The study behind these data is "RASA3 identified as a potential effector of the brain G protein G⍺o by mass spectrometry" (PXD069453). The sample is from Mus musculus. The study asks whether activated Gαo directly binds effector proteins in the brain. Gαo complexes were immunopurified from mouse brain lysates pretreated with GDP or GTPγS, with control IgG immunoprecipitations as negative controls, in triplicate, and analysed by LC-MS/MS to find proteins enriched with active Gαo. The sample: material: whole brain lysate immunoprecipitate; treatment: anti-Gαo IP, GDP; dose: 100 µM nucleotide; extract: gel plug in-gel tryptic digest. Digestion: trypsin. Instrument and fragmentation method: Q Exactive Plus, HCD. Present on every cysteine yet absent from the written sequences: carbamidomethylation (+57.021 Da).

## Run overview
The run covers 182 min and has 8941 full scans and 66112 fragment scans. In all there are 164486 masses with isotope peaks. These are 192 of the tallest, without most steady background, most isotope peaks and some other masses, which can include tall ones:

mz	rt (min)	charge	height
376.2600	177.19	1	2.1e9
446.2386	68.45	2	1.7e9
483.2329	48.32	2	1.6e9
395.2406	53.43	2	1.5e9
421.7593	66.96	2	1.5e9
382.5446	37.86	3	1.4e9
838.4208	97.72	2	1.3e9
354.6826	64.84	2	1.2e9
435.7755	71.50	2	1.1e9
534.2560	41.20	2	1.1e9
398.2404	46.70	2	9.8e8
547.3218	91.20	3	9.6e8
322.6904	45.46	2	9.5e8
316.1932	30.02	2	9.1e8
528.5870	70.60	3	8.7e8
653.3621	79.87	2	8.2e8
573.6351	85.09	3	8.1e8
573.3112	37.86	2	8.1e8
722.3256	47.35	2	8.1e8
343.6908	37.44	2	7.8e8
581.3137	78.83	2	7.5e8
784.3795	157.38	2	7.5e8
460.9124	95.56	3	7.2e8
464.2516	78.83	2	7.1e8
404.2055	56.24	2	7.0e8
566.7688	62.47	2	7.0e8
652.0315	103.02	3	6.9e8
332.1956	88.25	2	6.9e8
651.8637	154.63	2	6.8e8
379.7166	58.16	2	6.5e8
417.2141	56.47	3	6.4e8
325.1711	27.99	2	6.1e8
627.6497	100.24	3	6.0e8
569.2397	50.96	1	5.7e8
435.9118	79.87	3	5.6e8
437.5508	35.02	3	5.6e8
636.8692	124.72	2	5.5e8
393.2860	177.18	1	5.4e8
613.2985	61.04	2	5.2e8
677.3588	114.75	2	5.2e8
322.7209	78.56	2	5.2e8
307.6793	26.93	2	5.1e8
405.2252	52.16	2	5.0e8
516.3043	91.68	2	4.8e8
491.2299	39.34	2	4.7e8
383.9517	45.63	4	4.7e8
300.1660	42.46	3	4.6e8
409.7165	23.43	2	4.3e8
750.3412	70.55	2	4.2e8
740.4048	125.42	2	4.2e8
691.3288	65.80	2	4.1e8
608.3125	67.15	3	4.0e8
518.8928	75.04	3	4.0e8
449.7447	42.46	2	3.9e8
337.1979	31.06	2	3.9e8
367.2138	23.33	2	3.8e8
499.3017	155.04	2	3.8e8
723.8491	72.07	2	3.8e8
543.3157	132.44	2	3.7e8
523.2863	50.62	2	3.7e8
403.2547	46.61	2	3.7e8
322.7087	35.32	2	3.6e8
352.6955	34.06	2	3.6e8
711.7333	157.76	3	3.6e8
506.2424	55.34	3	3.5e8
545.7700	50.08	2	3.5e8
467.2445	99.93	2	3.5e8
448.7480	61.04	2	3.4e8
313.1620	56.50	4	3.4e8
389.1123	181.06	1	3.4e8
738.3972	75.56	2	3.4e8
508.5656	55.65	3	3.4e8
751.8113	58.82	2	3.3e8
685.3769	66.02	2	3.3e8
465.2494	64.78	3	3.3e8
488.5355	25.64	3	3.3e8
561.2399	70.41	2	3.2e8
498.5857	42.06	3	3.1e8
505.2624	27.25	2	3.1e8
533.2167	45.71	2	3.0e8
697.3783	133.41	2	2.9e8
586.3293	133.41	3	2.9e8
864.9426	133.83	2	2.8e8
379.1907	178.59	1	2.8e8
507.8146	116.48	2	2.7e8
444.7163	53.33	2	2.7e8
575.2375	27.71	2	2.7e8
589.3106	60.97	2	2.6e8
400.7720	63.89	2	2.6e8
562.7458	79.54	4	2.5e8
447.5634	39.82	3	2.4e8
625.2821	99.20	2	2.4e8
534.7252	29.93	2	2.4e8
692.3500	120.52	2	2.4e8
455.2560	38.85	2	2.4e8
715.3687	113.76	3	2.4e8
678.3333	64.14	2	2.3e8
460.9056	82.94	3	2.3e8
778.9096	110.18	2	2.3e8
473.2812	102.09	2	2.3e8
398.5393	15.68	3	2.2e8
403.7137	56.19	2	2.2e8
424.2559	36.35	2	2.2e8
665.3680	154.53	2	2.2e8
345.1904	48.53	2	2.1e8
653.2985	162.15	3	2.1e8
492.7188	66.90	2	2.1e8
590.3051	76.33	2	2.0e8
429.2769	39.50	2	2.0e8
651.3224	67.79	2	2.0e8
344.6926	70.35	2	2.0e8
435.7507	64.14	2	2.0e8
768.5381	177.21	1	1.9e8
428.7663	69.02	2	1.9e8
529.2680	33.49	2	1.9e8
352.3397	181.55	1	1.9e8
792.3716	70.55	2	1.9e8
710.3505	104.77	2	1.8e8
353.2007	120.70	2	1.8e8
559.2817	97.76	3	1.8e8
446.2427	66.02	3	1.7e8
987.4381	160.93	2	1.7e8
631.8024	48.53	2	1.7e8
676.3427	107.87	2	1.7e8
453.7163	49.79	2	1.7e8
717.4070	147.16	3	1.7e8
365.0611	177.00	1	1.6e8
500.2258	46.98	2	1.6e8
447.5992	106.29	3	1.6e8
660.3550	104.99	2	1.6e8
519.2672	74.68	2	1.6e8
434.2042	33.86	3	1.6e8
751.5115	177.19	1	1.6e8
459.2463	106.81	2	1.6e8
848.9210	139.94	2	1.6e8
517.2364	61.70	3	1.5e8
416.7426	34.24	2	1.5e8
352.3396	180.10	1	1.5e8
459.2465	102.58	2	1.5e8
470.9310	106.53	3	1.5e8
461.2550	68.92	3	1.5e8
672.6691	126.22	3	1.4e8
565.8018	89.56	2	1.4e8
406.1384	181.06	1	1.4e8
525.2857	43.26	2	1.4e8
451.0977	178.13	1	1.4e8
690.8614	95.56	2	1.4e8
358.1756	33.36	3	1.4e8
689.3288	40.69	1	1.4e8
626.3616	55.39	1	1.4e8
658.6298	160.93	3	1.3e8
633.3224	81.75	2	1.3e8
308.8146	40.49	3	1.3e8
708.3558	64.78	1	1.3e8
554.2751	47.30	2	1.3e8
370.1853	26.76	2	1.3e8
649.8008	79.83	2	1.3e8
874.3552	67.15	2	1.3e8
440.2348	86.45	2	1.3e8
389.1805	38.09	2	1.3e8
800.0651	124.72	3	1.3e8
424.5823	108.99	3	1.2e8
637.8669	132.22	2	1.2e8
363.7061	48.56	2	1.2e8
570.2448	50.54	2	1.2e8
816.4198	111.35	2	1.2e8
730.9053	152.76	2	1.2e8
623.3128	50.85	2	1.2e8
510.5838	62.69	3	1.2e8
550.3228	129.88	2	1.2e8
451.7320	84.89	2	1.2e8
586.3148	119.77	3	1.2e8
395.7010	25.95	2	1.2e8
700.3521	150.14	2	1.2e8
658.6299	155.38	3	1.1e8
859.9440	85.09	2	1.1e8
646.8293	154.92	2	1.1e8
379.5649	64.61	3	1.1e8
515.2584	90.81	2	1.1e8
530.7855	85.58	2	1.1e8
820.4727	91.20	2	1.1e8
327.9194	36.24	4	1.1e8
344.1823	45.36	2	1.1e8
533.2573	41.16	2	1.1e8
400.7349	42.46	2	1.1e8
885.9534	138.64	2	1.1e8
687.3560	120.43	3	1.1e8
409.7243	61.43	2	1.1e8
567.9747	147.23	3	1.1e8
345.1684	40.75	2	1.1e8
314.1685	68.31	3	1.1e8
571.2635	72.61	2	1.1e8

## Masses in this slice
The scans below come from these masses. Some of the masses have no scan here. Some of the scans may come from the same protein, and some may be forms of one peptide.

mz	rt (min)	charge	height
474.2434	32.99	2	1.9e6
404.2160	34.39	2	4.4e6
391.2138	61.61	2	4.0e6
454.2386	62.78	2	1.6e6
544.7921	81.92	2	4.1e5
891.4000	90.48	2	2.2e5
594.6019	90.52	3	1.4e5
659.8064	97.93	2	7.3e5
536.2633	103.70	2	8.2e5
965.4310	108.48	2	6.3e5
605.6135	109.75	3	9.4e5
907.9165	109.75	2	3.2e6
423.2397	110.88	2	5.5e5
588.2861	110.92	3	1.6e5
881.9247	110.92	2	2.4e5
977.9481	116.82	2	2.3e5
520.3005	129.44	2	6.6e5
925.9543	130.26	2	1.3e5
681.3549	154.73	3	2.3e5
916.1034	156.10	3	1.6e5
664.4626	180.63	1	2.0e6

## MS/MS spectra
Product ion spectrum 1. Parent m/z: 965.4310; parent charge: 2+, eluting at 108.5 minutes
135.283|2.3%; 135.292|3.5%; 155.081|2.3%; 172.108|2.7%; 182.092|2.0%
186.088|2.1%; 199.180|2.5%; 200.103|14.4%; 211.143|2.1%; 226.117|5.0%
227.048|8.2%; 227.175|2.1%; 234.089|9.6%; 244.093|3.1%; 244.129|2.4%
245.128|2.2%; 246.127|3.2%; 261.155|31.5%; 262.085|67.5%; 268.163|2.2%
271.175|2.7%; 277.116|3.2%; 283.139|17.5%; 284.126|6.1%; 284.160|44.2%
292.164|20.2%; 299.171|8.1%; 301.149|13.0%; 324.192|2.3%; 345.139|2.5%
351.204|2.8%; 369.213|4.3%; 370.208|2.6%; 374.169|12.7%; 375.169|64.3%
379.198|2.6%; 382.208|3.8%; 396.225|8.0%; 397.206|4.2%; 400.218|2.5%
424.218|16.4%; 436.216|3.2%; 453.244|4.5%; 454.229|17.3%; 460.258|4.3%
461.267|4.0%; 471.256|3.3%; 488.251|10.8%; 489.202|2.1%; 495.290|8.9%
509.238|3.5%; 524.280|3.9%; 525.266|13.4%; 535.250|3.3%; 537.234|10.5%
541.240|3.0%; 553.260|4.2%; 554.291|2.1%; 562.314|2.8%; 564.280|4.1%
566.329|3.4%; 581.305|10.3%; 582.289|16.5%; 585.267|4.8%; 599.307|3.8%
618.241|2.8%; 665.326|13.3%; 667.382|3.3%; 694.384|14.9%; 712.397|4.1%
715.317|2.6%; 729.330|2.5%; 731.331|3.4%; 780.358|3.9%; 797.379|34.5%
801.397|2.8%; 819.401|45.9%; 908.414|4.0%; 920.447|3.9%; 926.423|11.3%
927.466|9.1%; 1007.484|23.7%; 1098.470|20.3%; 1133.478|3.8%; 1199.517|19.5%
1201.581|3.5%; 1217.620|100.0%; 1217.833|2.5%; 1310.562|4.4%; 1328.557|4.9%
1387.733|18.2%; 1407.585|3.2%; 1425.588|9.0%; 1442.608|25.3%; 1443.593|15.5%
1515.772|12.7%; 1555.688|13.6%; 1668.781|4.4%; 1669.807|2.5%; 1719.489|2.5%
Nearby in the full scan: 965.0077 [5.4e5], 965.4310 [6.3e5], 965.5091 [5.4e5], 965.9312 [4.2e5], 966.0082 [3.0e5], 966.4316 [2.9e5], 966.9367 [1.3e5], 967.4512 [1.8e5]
Peptide call: TCLLNETGDEPFQ(+0.98)YKN, probability 99%
Source protein: Glutamine synthetase (Glul, P15105)
Fragment ions:
  234.09 a2
  244.13 y2-NH3
  261.16 y2
  262.09 b2
  345.14 internal-NET
  374.17 internal-EPF
  375.17 b3
  424.22 y3
  460.26 a4
  488.25 b4
  535.25 y4-H2O
  537.23 internal-PFQ(+0.98)Y
  553.26 y4
  585.27 b5-NH3
  665.33 internal-PFQ(+0.98)YK
  731.33 b6
  780.36 y6-NH3
  797.38 y6
  908.41 y7-H2O
  926.42 y7
  1098.47 y9
  1133.48 b10
  1199.52 y10
  1328.56 y11
  1425.59 y12-NH3
  1442.61 y12
  1555.69 y13
  1668.78 y14

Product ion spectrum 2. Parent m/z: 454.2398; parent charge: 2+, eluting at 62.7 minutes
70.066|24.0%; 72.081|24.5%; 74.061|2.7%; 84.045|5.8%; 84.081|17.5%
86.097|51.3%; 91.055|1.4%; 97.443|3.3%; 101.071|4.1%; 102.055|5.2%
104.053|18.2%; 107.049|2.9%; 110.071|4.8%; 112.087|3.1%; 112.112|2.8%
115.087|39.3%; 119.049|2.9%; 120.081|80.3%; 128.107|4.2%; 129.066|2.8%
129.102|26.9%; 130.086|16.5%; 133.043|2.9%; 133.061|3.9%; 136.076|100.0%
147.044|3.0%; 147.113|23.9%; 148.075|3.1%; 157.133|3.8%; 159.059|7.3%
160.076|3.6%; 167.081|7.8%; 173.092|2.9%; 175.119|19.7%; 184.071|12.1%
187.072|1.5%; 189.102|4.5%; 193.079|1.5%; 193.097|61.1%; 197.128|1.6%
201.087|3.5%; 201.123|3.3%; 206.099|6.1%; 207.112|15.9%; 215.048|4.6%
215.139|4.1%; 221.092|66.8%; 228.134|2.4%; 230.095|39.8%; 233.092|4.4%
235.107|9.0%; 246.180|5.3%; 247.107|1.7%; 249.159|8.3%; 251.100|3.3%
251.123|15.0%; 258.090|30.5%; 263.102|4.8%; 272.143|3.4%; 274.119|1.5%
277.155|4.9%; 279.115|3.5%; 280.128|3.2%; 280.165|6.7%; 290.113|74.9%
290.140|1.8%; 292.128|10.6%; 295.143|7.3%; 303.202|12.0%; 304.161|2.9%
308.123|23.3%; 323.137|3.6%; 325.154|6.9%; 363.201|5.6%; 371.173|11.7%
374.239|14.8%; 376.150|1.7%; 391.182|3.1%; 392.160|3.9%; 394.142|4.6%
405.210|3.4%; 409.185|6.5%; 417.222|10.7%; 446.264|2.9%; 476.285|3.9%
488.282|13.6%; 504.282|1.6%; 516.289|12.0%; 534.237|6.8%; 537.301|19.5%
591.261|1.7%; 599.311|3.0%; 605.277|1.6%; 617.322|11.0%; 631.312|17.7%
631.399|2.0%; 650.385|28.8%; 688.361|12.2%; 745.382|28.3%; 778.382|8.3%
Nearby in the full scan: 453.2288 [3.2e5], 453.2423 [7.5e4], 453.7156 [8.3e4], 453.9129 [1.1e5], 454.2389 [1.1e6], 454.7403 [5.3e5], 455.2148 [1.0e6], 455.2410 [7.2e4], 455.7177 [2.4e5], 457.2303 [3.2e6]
Peptide call: (+26.02)-ACLYAGVK, probability 90%
Source protein: Glutamine synthetase (Glul, P15105)
Fragment ions:
  70.07 a1
  72.08 imm V
  84.08 imm K-NH3
  86.10 imm L/I
  129.10 y1-H2O
  130.09 y1-NH3
  133.04 imm C(cam)
  136.08 imm Y
  147.11 y1
  228.13 internal-AGV
  230.10 a2
  246.18 y2
  258.09 b2
  292.13 internal-YAG
  303.20 y3
  371.17 b3
  374.24 y4
  405.21 internal-LYAG
  534.24 b4
  537.30 y5
  605.28 b5
  650.39 y6

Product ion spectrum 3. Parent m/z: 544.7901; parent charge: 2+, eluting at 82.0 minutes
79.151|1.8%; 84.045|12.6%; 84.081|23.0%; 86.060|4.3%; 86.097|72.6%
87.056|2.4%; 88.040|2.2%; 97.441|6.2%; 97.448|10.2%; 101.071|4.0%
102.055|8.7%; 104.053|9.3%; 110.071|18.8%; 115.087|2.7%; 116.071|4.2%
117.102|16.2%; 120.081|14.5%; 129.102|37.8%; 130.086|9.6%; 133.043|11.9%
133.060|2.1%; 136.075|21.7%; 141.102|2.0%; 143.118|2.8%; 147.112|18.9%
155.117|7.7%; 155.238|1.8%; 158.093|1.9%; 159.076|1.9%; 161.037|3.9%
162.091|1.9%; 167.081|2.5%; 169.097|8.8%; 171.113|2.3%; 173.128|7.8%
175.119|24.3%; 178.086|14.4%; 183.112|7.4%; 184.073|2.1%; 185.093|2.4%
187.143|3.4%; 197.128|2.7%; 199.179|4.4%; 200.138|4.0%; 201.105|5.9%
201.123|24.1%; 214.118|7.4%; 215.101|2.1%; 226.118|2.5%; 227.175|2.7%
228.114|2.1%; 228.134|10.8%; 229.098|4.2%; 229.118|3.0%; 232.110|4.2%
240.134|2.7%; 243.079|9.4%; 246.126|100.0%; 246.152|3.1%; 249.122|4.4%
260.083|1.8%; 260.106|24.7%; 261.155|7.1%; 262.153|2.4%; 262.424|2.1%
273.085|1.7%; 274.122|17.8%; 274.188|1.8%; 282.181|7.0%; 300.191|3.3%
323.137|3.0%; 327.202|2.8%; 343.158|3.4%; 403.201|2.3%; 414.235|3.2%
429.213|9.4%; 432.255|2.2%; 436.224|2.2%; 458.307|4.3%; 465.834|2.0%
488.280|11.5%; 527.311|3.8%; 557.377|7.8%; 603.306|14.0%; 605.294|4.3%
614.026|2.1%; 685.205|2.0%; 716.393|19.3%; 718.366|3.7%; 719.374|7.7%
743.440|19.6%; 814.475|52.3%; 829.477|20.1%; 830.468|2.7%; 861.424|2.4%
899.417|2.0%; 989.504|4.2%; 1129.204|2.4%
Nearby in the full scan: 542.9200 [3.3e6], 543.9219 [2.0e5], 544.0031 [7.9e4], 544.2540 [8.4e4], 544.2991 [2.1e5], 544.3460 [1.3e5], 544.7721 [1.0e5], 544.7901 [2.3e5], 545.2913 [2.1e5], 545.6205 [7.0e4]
Peptide call: VCILDGGINK, probability 99%
Source protein: TBC domain-containing protein kinase-like protein (Tbck, Q8BM85)
Fragment ions:
  84.08 imm K-NH3
  86.10 imm L/I
  87.06 imm N
  88.04 imm D
  129.10 y1-H2O
  130.09 y1-NH3
  133.04 imm C(cam)
  147.11 y1
  228.13 internal-GGI
  232.11 a2
  260.11 b2
  261.16 y2
  343.16 internal-LDGG
  414.24 y4-NH3
  488.28 y5
  603.31 y6
  716.39 y7
  829.48 y8
  989.50 y9

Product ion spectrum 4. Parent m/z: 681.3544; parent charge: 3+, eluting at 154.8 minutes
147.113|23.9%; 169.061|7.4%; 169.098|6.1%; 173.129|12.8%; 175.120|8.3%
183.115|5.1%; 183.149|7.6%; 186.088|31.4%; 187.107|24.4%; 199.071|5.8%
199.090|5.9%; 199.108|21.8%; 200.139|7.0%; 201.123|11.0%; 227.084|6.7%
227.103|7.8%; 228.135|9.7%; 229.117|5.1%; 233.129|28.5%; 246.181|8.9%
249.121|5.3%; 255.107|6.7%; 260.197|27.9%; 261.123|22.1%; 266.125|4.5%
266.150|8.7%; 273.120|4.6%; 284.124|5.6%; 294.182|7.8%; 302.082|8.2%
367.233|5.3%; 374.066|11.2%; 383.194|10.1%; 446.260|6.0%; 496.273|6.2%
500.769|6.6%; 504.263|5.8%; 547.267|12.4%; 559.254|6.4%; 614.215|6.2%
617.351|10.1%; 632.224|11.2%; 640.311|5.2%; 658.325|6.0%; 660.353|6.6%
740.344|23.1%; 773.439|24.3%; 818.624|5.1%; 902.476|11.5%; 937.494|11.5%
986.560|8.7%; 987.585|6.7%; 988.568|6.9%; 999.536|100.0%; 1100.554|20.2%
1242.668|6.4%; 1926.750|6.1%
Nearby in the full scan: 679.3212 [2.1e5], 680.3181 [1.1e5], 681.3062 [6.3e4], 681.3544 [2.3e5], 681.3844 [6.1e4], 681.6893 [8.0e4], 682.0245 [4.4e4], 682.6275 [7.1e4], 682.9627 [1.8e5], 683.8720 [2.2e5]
Peptide call: GQSLPSVMGSVPEGVLEDIK, probability 99%
Source protein: Actin-related protein 10 (Actr10, Q9QZB7)
Fragment ions:
  147.11 y1
  169.06 b2-NH3
  186.09 b2
  255.11 b3-H2O
  260.20 y2
  273.12 b3
  284.12 internal-PEG
  383.19 internal-VPEG
  496.27 internal-PEGVL
  504.26 y4
  559.25 internal-PSVMGS
  617.35 y5
  773.44 y7
  902.48 y8
  999.54 y9
  1242.67 y12

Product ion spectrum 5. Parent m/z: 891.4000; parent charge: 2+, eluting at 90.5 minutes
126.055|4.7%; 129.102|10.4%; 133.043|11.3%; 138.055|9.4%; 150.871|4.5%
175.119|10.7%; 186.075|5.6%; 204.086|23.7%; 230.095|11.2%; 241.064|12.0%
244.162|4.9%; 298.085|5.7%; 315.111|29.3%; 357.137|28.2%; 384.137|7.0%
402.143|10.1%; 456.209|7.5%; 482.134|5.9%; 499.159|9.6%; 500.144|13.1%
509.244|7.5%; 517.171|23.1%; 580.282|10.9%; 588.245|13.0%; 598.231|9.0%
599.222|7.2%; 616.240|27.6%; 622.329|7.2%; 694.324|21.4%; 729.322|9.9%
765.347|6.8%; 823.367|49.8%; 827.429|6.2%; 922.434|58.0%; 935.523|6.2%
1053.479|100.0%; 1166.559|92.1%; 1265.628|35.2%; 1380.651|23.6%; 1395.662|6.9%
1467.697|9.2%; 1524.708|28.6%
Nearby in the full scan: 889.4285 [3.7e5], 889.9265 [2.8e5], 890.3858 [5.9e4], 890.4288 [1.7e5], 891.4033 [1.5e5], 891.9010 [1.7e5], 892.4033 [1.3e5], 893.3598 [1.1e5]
Peptide call: CPGSDVIMVENANYGR, probability 99%
Source protein: Adhesion G protein-coupled receptor L1 (Adgrl1, Q80TR1)
Fragment ions:
  133.04 a1
  175.12 y1
  230.10 a2
  315.11 b3
  357.14 internal-PGSD
  384.14 b4-H2O
  402.14 b4
  456.21 internal-PGSDV
  499.16 b5-H2O
  509.24 y4
  517.17 b5
  580.28 y5
  588.25 a6
  598.23 b6-H2O
  616.24 b6
  694.32 y6
  729.32 b7
  823.37 y7
  922.43 y8
  1053.48 y9
  1166.56 y10
  1265.63 y11
  1380.65 y12
  1467.70 y13
  1524.71 y14

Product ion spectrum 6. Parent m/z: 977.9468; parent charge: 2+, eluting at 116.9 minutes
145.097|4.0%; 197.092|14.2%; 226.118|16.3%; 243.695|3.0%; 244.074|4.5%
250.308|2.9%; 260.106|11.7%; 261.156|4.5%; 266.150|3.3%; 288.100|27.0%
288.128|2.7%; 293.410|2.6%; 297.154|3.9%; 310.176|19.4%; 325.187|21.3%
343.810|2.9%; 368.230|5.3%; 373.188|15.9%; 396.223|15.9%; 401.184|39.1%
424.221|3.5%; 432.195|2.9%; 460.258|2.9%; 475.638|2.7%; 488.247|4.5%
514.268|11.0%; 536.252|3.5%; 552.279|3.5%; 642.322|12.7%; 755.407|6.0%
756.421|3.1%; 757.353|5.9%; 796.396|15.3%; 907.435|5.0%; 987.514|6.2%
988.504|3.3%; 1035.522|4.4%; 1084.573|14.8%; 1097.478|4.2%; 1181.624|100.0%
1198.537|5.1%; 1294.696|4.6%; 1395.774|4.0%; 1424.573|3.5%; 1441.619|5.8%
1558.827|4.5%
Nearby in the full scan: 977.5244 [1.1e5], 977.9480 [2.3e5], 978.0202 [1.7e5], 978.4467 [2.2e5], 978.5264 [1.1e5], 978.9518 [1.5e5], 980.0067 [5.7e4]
Peptide call: (+26.02)-TCLLNETGDEPFQYKN, probability 90%
Source protein: Glutamine synthetase (Glul, P15105)
Fragment ions:
  260.11 a2
  261.16 y2
  288.10 b2
  373.19 a3
  401.18 b3
  424.22 y3
  514.27 b4
  536.25 internal-PFQY
  552.28 y4
  757.35 b6
  796.40 y6
  907.44 y7-H2O
  1097.48 y9
  1198.54 y10
  1441.62 y12

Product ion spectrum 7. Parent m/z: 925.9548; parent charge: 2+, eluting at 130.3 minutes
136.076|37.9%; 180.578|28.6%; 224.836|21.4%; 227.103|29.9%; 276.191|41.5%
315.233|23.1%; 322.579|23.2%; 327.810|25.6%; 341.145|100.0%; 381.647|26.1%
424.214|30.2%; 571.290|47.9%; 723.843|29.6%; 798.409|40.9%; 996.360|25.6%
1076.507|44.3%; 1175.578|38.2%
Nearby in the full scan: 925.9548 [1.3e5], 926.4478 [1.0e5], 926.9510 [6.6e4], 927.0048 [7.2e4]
Peptide call: VDGTGFVVYDGAVFYNK, probability 90%
Source protein: Adhesion G protein-coupled receptor L1 (Adgrl1, Q80TR1)
Fragment ions:
  136.08 imm Y
  424.21 y3
  571.29 y4
  798.41 y7
  1076.51 y9
  1175.58 y10

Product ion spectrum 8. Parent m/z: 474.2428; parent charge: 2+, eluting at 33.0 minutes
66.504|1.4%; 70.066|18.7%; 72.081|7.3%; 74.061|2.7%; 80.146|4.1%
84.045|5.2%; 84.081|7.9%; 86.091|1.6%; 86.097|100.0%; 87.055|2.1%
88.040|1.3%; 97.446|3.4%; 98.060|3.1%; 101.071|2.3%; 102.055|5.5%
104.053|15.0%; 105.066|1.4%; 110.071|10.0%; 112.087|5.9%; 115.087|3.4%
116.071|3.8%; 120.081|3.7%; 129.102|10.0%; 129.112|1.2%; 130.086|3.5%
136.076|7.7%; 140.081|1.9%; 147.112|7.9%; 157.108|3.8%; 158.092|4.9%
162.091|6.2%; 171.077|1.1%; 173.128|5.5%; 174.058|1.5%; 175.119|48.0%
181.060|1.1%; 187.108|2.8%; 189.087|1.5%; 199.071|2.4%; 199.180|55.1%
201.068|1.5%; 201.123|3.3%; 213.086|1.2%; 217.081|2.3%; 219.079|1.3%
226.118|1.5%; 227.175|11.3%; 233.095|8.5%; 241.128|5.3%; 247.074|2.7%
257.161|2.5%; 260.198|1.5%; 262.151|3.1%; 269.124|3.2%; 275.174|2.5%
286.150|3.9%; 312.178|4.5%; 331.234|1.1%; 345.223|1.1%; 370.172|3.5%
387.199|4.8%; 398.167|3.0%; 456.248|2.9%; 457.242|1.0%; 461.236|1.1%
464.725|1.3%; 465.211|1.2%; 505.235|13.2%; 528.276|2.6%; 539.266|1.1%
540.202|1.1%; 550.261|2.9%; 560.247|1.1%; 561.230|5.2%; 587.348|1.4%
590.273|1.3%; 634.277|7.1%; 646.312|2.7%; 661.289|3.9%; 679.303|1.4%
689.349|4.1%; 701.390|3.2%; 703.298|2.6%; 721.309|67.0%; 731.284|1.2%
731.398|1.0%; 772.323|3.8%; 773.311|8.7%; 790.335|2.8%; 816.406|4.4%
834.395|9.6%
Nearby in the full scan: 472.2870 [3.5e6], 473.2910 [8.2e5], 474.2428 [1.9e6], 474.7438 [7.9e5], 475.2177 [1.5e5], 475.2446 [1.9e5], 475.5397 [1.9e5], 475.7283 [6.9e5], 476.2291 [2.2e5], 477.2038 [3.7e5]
Peptide call: LLSESNER, probability 98%
Source protein: Liprin-alpha-3 (Ppfia3, P60469) (or a close relative)
Fragment ions:
  84.05 imm E-H2O
  86.10 imm L/I
  87.06 imm N
  102.06 imm E
  112.09 imm R-NH3
  129.11 imm R
  157.11 y1-H2O
  158.09 y1-NH3
  173.13 internal-LS-CO
  175.12 y1
  189.09 internal-SE-CO
  199.07 internal-SE-H2O
  199.18 a2
  201.12 internal-LS
  217.08 internal-SE
  227.18 b2
  286.15 y2-H2O
  505.24 y4
  634.28 y5
  703.30 y6-H2O
  721.31 y6
  834.40 y7

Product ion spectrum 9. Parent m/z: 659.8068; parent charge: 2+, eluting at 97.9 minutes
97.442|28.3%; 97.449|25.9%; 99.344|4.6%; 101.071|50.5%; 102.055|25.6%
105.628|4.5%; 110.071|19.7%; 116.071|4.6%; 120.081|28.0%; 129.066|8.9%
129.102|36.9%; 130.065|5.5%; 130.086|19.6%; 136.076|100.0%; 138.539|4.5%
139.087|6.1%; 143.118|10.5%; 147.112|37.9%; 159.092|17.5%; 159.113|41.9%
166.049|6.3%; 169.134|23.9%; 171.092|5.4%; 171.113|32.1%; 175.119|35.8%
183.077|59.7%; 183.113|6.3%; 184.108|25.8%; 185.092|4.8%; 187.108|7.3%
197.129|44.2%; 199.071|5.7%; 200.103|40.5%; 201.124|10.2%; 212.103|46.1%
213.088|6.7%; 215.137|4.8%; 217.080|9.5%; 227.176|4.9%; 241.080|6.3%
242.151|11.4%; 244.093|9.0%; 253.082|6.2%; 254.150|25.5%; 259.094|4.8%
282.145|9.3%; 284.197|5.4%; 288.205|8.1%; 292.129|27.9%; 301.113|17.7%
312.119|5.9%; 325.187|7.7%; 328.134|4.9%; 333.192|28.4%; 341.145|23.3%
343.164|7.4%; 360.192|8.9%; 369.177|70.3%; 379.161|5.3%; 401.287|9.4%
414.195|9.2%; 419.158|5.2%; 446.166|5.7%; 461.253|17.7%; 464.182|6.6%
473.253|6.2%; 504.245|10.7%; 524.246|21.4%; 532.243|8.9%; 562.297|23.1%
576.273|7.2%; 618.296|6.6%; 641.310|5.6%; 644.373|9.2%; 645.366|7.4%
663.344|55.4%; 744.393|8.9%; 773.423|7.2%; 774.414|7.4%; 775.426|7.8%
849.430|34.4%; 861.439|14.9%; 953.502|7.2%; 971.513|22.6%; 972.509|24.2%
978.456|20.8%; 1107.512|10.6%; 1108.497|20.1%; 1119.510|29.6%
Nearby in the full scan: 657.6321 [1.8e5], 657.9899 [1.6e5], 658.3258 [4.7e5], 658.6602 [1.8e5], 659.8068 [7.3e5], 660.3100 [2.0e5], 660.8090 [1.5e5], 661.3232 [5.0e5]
Peptide call: unidentified

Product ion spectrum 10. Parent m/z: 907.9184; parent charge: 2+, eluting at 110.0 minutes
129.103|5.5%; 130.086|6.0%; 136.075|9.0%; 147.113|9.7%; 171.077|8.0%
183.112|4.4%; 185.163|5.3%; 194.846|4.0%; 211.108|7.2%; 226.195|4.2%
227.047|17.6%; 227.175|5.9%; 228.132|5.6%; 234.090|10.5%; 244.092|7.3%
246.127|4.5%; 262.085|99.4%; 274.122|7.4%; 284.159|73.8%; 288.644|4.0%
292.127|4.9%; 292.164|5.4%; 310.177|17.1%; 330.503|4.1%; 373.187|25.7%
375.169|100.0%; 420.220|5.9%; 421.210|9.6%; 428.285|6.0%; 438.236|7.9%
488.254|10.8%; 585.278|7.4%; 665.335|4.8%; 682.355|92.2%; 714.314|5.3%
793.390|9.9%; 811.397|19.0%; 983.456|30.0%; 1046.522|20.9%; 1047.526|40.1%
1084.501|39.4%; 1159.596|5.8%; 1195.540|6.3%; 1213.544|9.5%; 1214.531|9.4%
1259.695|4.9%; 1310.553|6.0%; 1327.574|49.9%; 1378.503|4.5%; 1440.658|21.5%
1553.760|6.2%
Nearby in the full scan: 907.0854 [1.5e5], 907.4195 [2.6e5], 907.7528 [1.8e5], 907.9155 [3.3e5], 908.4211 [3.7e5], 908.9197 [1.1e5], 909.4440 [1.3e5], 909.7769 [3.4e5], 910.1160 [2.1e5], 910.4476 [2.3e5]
Compared with scan 1, the neutral mass is about 115.03 Da lighter. Recurring here: scan 1's b2, b3 and b4. Shifted by that mass: scan 1's y4 to 438.24 (y3 here), y6 to 682.36 (y5 here), y7 to 811.40 (y6 here), y9 to 983.46 (y8 here), y10 to 1084.50 (y9 here).
Peptide call: TCLLNETGDEPFQYK, probability 99%
Source protein: Glutamine synthetase (Glul, P15105)
Fragment ions:
  129.10 y1-H2O
  130.09 y1-NH3
  136.08 imm Y
  147.11 y1
  227.18 internal-LL
  234.09 a2
  244.09 internal-NE
  246.13 internal-CL-CO
  262.09 b2
  274.12 internal-CL
  292.13 internal-QY
  292.16 y2-H2O
  310.18 y2
  373.19 internal-PFQ
  375.17 b3
  421.21 y3-NH3
  438.24 y3
  488.25 b4
  585.28 b5-NH3
  665.34 y5-NH3
  682.36 y5
  714.31 b6-NH3
  793.39 y6-H2O
  811.40 y6
  983.46 y8
  1084.50 y9
  1195.54 y10-H2O
  1213.54 y10
  1310.55 y11-NH3
  1327.57 y11
  1440.66 y12
  1553.76 y13

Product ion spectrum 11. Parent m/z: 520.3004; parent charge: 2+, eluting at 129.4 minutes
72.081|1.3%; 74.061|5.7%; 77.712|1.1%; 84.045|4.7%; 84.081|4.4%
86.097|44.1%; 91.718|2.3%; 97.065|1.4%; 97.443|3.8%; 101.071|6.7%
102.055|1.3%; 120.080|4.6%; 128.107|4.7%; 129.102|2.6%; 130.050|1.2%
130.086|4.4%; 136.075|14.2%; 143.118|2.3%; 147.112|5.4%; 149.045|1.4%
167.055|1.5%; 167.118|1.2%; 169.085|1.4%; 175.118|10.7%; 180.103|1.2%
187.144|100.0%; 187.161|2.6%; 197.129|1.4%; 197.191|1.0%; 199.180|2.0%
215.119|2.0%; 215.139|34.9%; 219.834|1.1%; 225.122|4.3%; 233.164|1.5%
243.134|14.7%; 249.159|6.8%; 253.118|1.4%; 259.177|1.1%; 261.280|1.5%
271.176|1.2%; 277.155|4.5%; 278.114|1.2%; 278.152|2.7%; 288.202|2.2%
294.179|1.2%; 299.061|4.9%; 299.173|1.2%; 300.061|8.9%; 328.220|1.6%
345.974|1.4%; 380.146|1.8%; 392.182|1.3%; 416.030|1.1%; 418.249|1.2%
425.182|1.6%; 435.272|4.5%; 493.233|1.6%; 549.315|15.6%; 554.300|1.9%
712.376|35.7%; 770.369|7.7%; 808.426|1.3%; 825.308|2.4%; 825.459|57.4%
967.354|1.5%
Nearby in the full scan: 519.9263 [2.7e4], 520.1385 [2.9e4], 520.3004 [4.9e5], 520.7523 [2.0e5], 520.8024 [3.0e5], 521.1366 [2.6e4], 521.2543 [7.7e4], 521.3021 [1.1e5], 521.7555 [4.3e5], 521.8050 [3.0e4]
Peptide call: TLLYNFIR, probability 99%
Source protein: Dymeclin (Dym, Q8CHY3)
Fragment ions:
  74.06 a1
  86.10 imm L/I
  120.08 imm F
  136.08 imm Y
  175.12 y1
  187.14 a2
  197.13 b2-H2O
  215.14 b2
  249.16 internal-LY-CO
  271.18 y2-NH3
  277.16 internal-LY
  278.11 internal-YN
  288.20 y2
  328.22 b3
  418.25 y3-NH3
  425.18 internal-YNF
  435.27 y3
  549.32 y4
  712.38 y5
  808.43 y6-NH3
  825.46 y6

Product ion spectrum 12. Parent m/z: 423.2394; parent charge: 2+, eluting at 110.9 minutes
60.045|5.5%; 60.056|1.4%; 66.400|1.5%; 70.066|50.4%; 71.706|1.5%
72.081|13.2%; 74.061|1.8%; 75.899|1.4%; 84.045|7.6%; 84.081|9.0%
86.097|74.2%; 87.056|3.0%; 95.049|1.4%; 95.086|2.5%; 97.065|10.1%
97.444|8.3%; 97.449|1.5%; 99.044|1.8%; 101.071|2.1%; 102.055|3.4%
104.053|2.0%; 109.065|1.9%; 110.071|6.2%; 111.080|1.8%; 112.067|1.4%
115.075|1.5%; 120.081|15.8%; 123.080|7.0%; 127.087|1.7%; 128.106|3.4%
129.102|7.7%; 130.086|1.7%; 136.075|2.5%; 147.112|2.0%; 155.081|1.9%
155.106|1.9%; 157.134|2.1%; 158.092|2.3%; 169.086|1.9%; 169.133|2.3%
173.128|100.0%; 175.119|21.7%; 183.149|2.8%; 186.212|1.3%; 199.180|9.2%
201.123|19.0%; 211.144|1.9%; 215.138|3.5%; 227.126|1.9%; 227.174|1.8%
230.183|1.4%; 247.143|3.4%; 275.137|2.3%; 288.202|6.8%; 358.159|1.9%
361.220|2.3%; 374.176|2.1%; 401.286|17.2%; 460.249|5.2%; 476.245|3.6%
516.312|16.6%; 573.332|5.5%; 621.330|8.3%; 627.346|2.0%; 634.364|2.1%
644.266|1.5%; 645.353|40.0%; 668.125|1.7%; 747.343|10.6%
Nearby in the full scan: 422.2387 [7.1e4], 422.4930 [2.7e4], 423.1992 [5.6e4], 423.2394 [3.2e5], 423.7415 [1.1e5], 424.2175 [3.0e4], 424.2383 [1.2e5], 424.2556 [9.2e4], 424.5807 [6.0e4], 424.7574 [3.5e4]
Peptide call: SLEDLLR, probability 60% / SLEDLIR, probability 35%
Leucine and isoleucine cannot be told apart here.
Source protein: TBC domain-containing protein kinase-like protein (Tbck, Q8BM85) (or a close relative)
Fragment ions, assuming the first:
  60.05 a1
  84.05 imm E-H2O
  86.10 imm L/I
  102.06 imm E
  158.09 y1-NH3
  173.13 a2
  175.12 y1
  199.18 internal-LL-CO
  201.12 b2
  227.17 internal-LL
  288.20 y2
  358.16 internal-LED
  401.29 y3
  516.31 y4
  627.35 y5-H2O
  645.35 y5

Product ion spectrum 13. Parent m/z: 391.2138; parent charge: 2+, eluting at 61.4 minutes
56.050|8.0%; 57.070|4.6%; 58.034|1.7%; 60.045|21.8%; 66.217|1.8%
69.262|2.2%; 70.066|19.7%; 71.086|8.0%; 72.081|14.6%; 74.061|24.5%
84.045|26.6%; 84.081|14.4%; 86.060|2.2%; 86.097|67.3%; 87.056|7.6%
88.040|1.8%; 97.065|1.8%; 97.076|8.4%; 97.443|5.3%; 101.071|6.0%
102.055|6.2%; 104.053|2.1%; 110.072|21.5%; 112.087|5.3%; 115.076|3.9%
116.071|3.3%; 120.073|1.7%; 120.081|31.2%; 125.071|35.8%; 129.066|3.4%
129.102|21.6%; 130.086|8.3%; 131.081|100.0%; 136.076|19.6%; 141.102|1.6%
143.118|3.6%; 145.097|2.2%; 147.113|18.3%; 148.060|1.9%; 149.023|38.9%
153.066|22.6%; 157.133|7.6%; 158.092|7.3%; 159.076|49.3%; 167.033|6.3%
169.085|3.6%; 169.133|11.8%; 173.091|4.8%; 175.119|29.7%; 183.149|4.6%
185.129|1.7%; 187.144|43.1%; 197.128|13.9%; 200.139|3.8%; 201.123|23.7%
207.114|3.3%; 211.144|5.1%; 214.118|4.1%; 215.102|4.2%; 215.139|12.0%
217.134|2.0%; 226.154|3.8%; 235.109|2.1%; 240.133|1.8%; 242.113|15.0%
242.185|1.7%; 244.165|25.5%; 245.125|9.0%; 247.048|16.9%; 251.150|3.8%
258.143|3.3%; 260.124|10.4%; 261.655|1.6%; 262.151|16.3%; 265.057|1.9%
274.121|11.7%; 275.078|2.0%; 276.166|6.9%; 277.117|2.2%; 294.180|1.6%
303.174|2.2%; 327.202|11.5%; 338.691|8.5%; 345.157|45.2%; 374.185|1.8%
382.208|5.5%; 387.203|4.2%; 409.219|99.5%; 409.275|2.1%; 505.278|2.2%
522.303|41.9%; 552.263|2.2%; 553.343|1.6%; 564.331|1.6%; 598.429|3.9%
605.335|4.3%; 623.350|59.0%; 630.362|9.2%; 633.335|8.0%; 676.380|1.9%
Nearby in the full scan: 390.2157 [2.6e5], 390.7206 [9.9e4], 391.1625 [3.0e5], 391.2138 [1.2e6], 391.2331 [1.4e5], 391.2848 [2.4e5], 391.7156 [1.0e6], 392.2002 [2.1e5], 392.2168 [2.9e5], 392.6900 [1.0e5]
Peptide call: SATLFSR, probability 98%
Source protein: ATP-citrate synthase (Acly, Q91V92)
Fragment ions:
  60.05 a1
  74.06 imm T
  86.10 imm L/I
  112.09 imm R-NH3
  120.08 imm F
  131.08 a2
  145.10 internal-AT-CO
  158.09 y1-NH3
  159.08 b2
  173.09 internal-AT
  175.12 y1
  187.14 internal-TL-CO
  197.13 internal-TL-H2O
  207.11 internal-FS-CO
  215.14 internal-TL
  235.11 internal-FS
  242.11 b3-H2O
  245.13 y2-NH3
  260.12 b3
  261.66 y4++
  262.15 y2
  303.17 y5-H2O++
  338.69 y6-H2O++
  382.21 p-H2O++
  409.22 y3
  505.28 y4-NH3
  522.30 y4
  605.34 y5-H2O
  623.35 y5
  676.38 y6-H2O

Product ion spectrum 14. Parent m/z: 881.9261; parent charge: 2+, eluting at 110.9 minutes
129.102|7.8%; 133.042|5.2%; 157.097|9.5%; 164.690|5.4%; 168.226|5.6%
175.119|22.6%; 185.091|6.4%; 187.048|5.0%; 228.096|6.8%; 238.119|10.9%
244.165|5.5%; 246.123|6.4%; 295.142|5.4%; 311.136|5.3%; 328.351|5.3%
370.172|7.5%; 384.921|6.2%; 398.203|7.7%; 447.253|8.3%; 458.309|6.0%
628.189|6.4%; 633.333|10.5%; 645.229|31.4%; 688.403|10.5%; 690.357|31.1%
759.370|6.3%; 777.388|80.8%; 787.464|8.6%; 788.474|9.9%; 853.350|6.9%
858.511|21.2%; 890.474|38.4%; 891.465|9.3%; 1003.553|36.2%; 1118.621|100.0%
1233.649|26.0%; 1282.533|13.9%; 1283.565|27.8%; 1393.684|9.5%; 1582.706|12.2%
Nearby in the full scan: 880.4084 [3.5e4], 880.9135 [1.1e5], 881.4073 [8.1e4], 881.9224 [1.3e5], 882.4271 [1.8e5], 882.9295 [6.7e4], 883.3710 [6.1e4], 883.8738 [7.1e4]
Peptide call: PSANCDPYAVTEAIVR, probability 99%
Source protein: Glutamine synthetase (Glul, P15105)
Fragment ions:
  133.04 imm C(cam)
  157.10 a2
  175.12 y1
  185.09 b2
  238.12 b3-H2O
  370.17 b4
  458.31 y4
  645.23 b6
  688.40 y6
  787.46 y7
  858.51 y8
  1003.55 y9-H2O
  1118.62 y10
  1233.65 y11
  1393.68 y12

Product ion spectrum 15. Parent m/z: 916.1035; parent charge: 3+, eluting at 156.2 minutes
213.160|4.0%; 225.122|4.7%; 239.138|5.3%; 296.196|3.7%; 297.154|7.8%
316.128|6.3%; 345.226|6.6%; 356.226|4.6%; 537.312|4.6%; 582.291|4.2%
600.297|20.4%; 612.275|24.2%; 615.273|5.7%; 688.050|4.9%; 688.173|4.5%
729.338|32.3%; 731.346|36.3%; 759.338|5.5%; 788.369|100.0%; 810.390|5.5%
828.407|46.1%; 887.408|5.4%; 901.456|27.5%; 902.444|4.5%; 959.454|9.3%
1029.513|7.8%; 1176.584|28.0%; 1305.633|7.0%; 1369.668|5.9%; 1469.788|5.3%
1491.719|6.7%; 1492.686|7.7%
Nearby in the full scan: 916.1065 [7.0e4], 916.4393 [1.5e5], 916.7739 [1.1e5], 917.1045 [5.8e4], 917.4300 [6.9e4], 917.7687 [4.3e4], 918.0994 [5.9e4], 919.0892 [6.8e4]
Peptide call: (+42.01)-ITGTNAEVMPAQWEFQIGPCEGIR, probability 90%
Source protein: Glutamine synthetase (Glul, P15105)
Fragment ions:
  239.14 b2-H2O
  297.15 internal-PAQ
  316.13 internal-WE
  345.23 y3
  582.29 b6-H2O
  600.30 b6
  612.28 internal-PAQWE
  729.34 b7
  731.35 y6
  788.37 y7
  810.39 y13++
  828.41 b8
  901.46 y8
  959.45 b9
  1029.51 y9
  1176.58 y10
  1305.63 y11
  1491.72 y12

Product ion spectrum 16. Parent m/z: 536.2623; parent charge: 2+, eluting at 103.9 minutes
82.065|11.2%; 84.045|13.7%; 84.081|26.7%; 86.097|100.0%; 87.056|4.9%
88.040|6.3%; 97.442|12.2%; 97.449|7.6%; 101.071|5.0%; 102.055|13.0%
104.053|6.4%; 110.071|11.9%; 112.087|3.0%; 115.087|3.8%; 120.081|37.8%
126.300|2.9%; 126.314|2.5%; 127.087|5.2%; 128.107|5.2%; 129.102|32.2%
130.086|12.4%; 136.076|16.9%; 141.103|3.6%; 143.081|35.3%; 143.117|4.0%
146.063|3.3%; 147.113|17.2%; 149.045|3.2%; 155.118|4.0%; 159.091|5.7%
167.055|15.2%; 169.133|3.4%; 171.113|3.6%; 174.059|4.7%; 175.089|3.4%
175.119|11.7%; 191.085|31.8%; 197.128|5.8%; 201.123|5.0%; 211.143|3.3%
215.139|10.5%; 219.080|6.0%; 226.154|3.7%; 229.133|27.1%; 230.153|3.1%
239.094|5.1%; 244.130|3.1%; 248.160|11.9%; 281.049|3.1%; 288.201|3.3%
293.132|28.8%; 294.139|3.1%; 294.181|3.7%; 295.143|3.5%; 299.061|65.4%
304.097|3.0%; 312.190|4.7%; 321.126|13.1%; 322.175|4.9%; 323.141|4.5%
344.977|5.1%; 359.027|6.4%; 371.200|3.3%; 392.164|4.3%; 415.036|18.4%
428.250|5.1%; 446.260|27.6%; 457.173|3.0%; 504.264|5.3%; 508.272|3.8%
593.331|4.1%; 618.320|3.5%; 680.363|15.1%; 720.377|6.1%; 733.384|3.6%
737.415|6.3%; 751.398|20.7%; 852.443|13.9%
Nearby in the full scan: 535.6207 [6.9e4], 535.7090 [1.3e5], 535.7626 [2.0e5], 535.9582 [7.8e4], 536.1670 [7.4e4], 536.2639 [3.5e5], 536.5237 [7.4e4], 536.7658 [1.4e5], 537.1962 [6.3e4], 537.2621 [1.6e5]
Peptide call: no reliable match

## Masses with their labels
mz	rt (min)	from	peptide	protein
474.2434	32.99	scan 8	LLSESNER	Ppfia3 (or a close relative)
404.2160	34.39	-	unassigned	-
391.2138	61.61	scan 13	SATLFSR	Acly
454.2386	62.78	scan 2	(+26.02)-ACLYAGVK	Glul
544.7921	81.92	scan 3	VCILDGGINK	Tbck
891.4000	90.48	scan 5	CPGSDVIMVENANYGR	Adgrl1
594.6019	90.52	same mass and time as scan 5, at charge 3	CPGSDVIMVENANYGR	Adgrl1
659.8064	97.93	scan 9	unassigned	-
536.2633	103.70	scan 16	unassigned	-
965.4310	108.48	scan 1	TCLLNETGDEPFQ(+0.98)YKN	Glul
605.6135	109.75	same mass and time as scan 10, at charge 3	TCLLNETGDEPFQYK	Glul
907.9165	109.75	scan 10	TCLLNETGDEPFQYK	Glul
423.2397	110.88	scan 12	SLEDLLR (I or L uncertain)	Tbck (or a close relative)
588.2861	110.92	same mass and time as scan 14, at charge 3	PSANCDPYAVTEAIVR	Glul
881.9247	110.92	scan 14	PSANCDPYAVTEAIVR	Glul
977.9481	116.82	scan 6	(+26.02)-TCLLNETGDEPFQYKN	Glul
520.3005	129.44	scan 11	TLLYNFIR	Dym
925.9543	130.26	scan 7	VDGTGFVVYDGAVFYNK	Adgrl1
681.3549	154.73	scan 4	GQSLPSVMGSVPEGVLEDIK	Actr10
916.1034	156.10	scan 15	(+42.01)-ITGTNAEVMPAQWEFQIGPCEGIR	Glul
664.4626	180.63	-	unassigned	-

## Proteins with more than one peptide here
- Scans 1, 2, 6, 10, 14 and 15: 5 peptides of Glutamine synthetase (Glul, P15105). These scans cover residues 182-213 and 342-373 of its 373 residues.
- Scans 3 and 12: 2 peptides of TBC domain-containing protein kinase-like protein (Tbck, Q8BM85). These scans cover residues 77-83 and 870-879 of its 893 residues. 1 of the peptides could also come from a close relative.
- Scans 5 and 7: 2 peptides of Adhesion G protein-coupled receptor L1 (Adgrl1, Q80TR1). These scans cover residues 50-65 and 206-222 of its 1466 residues.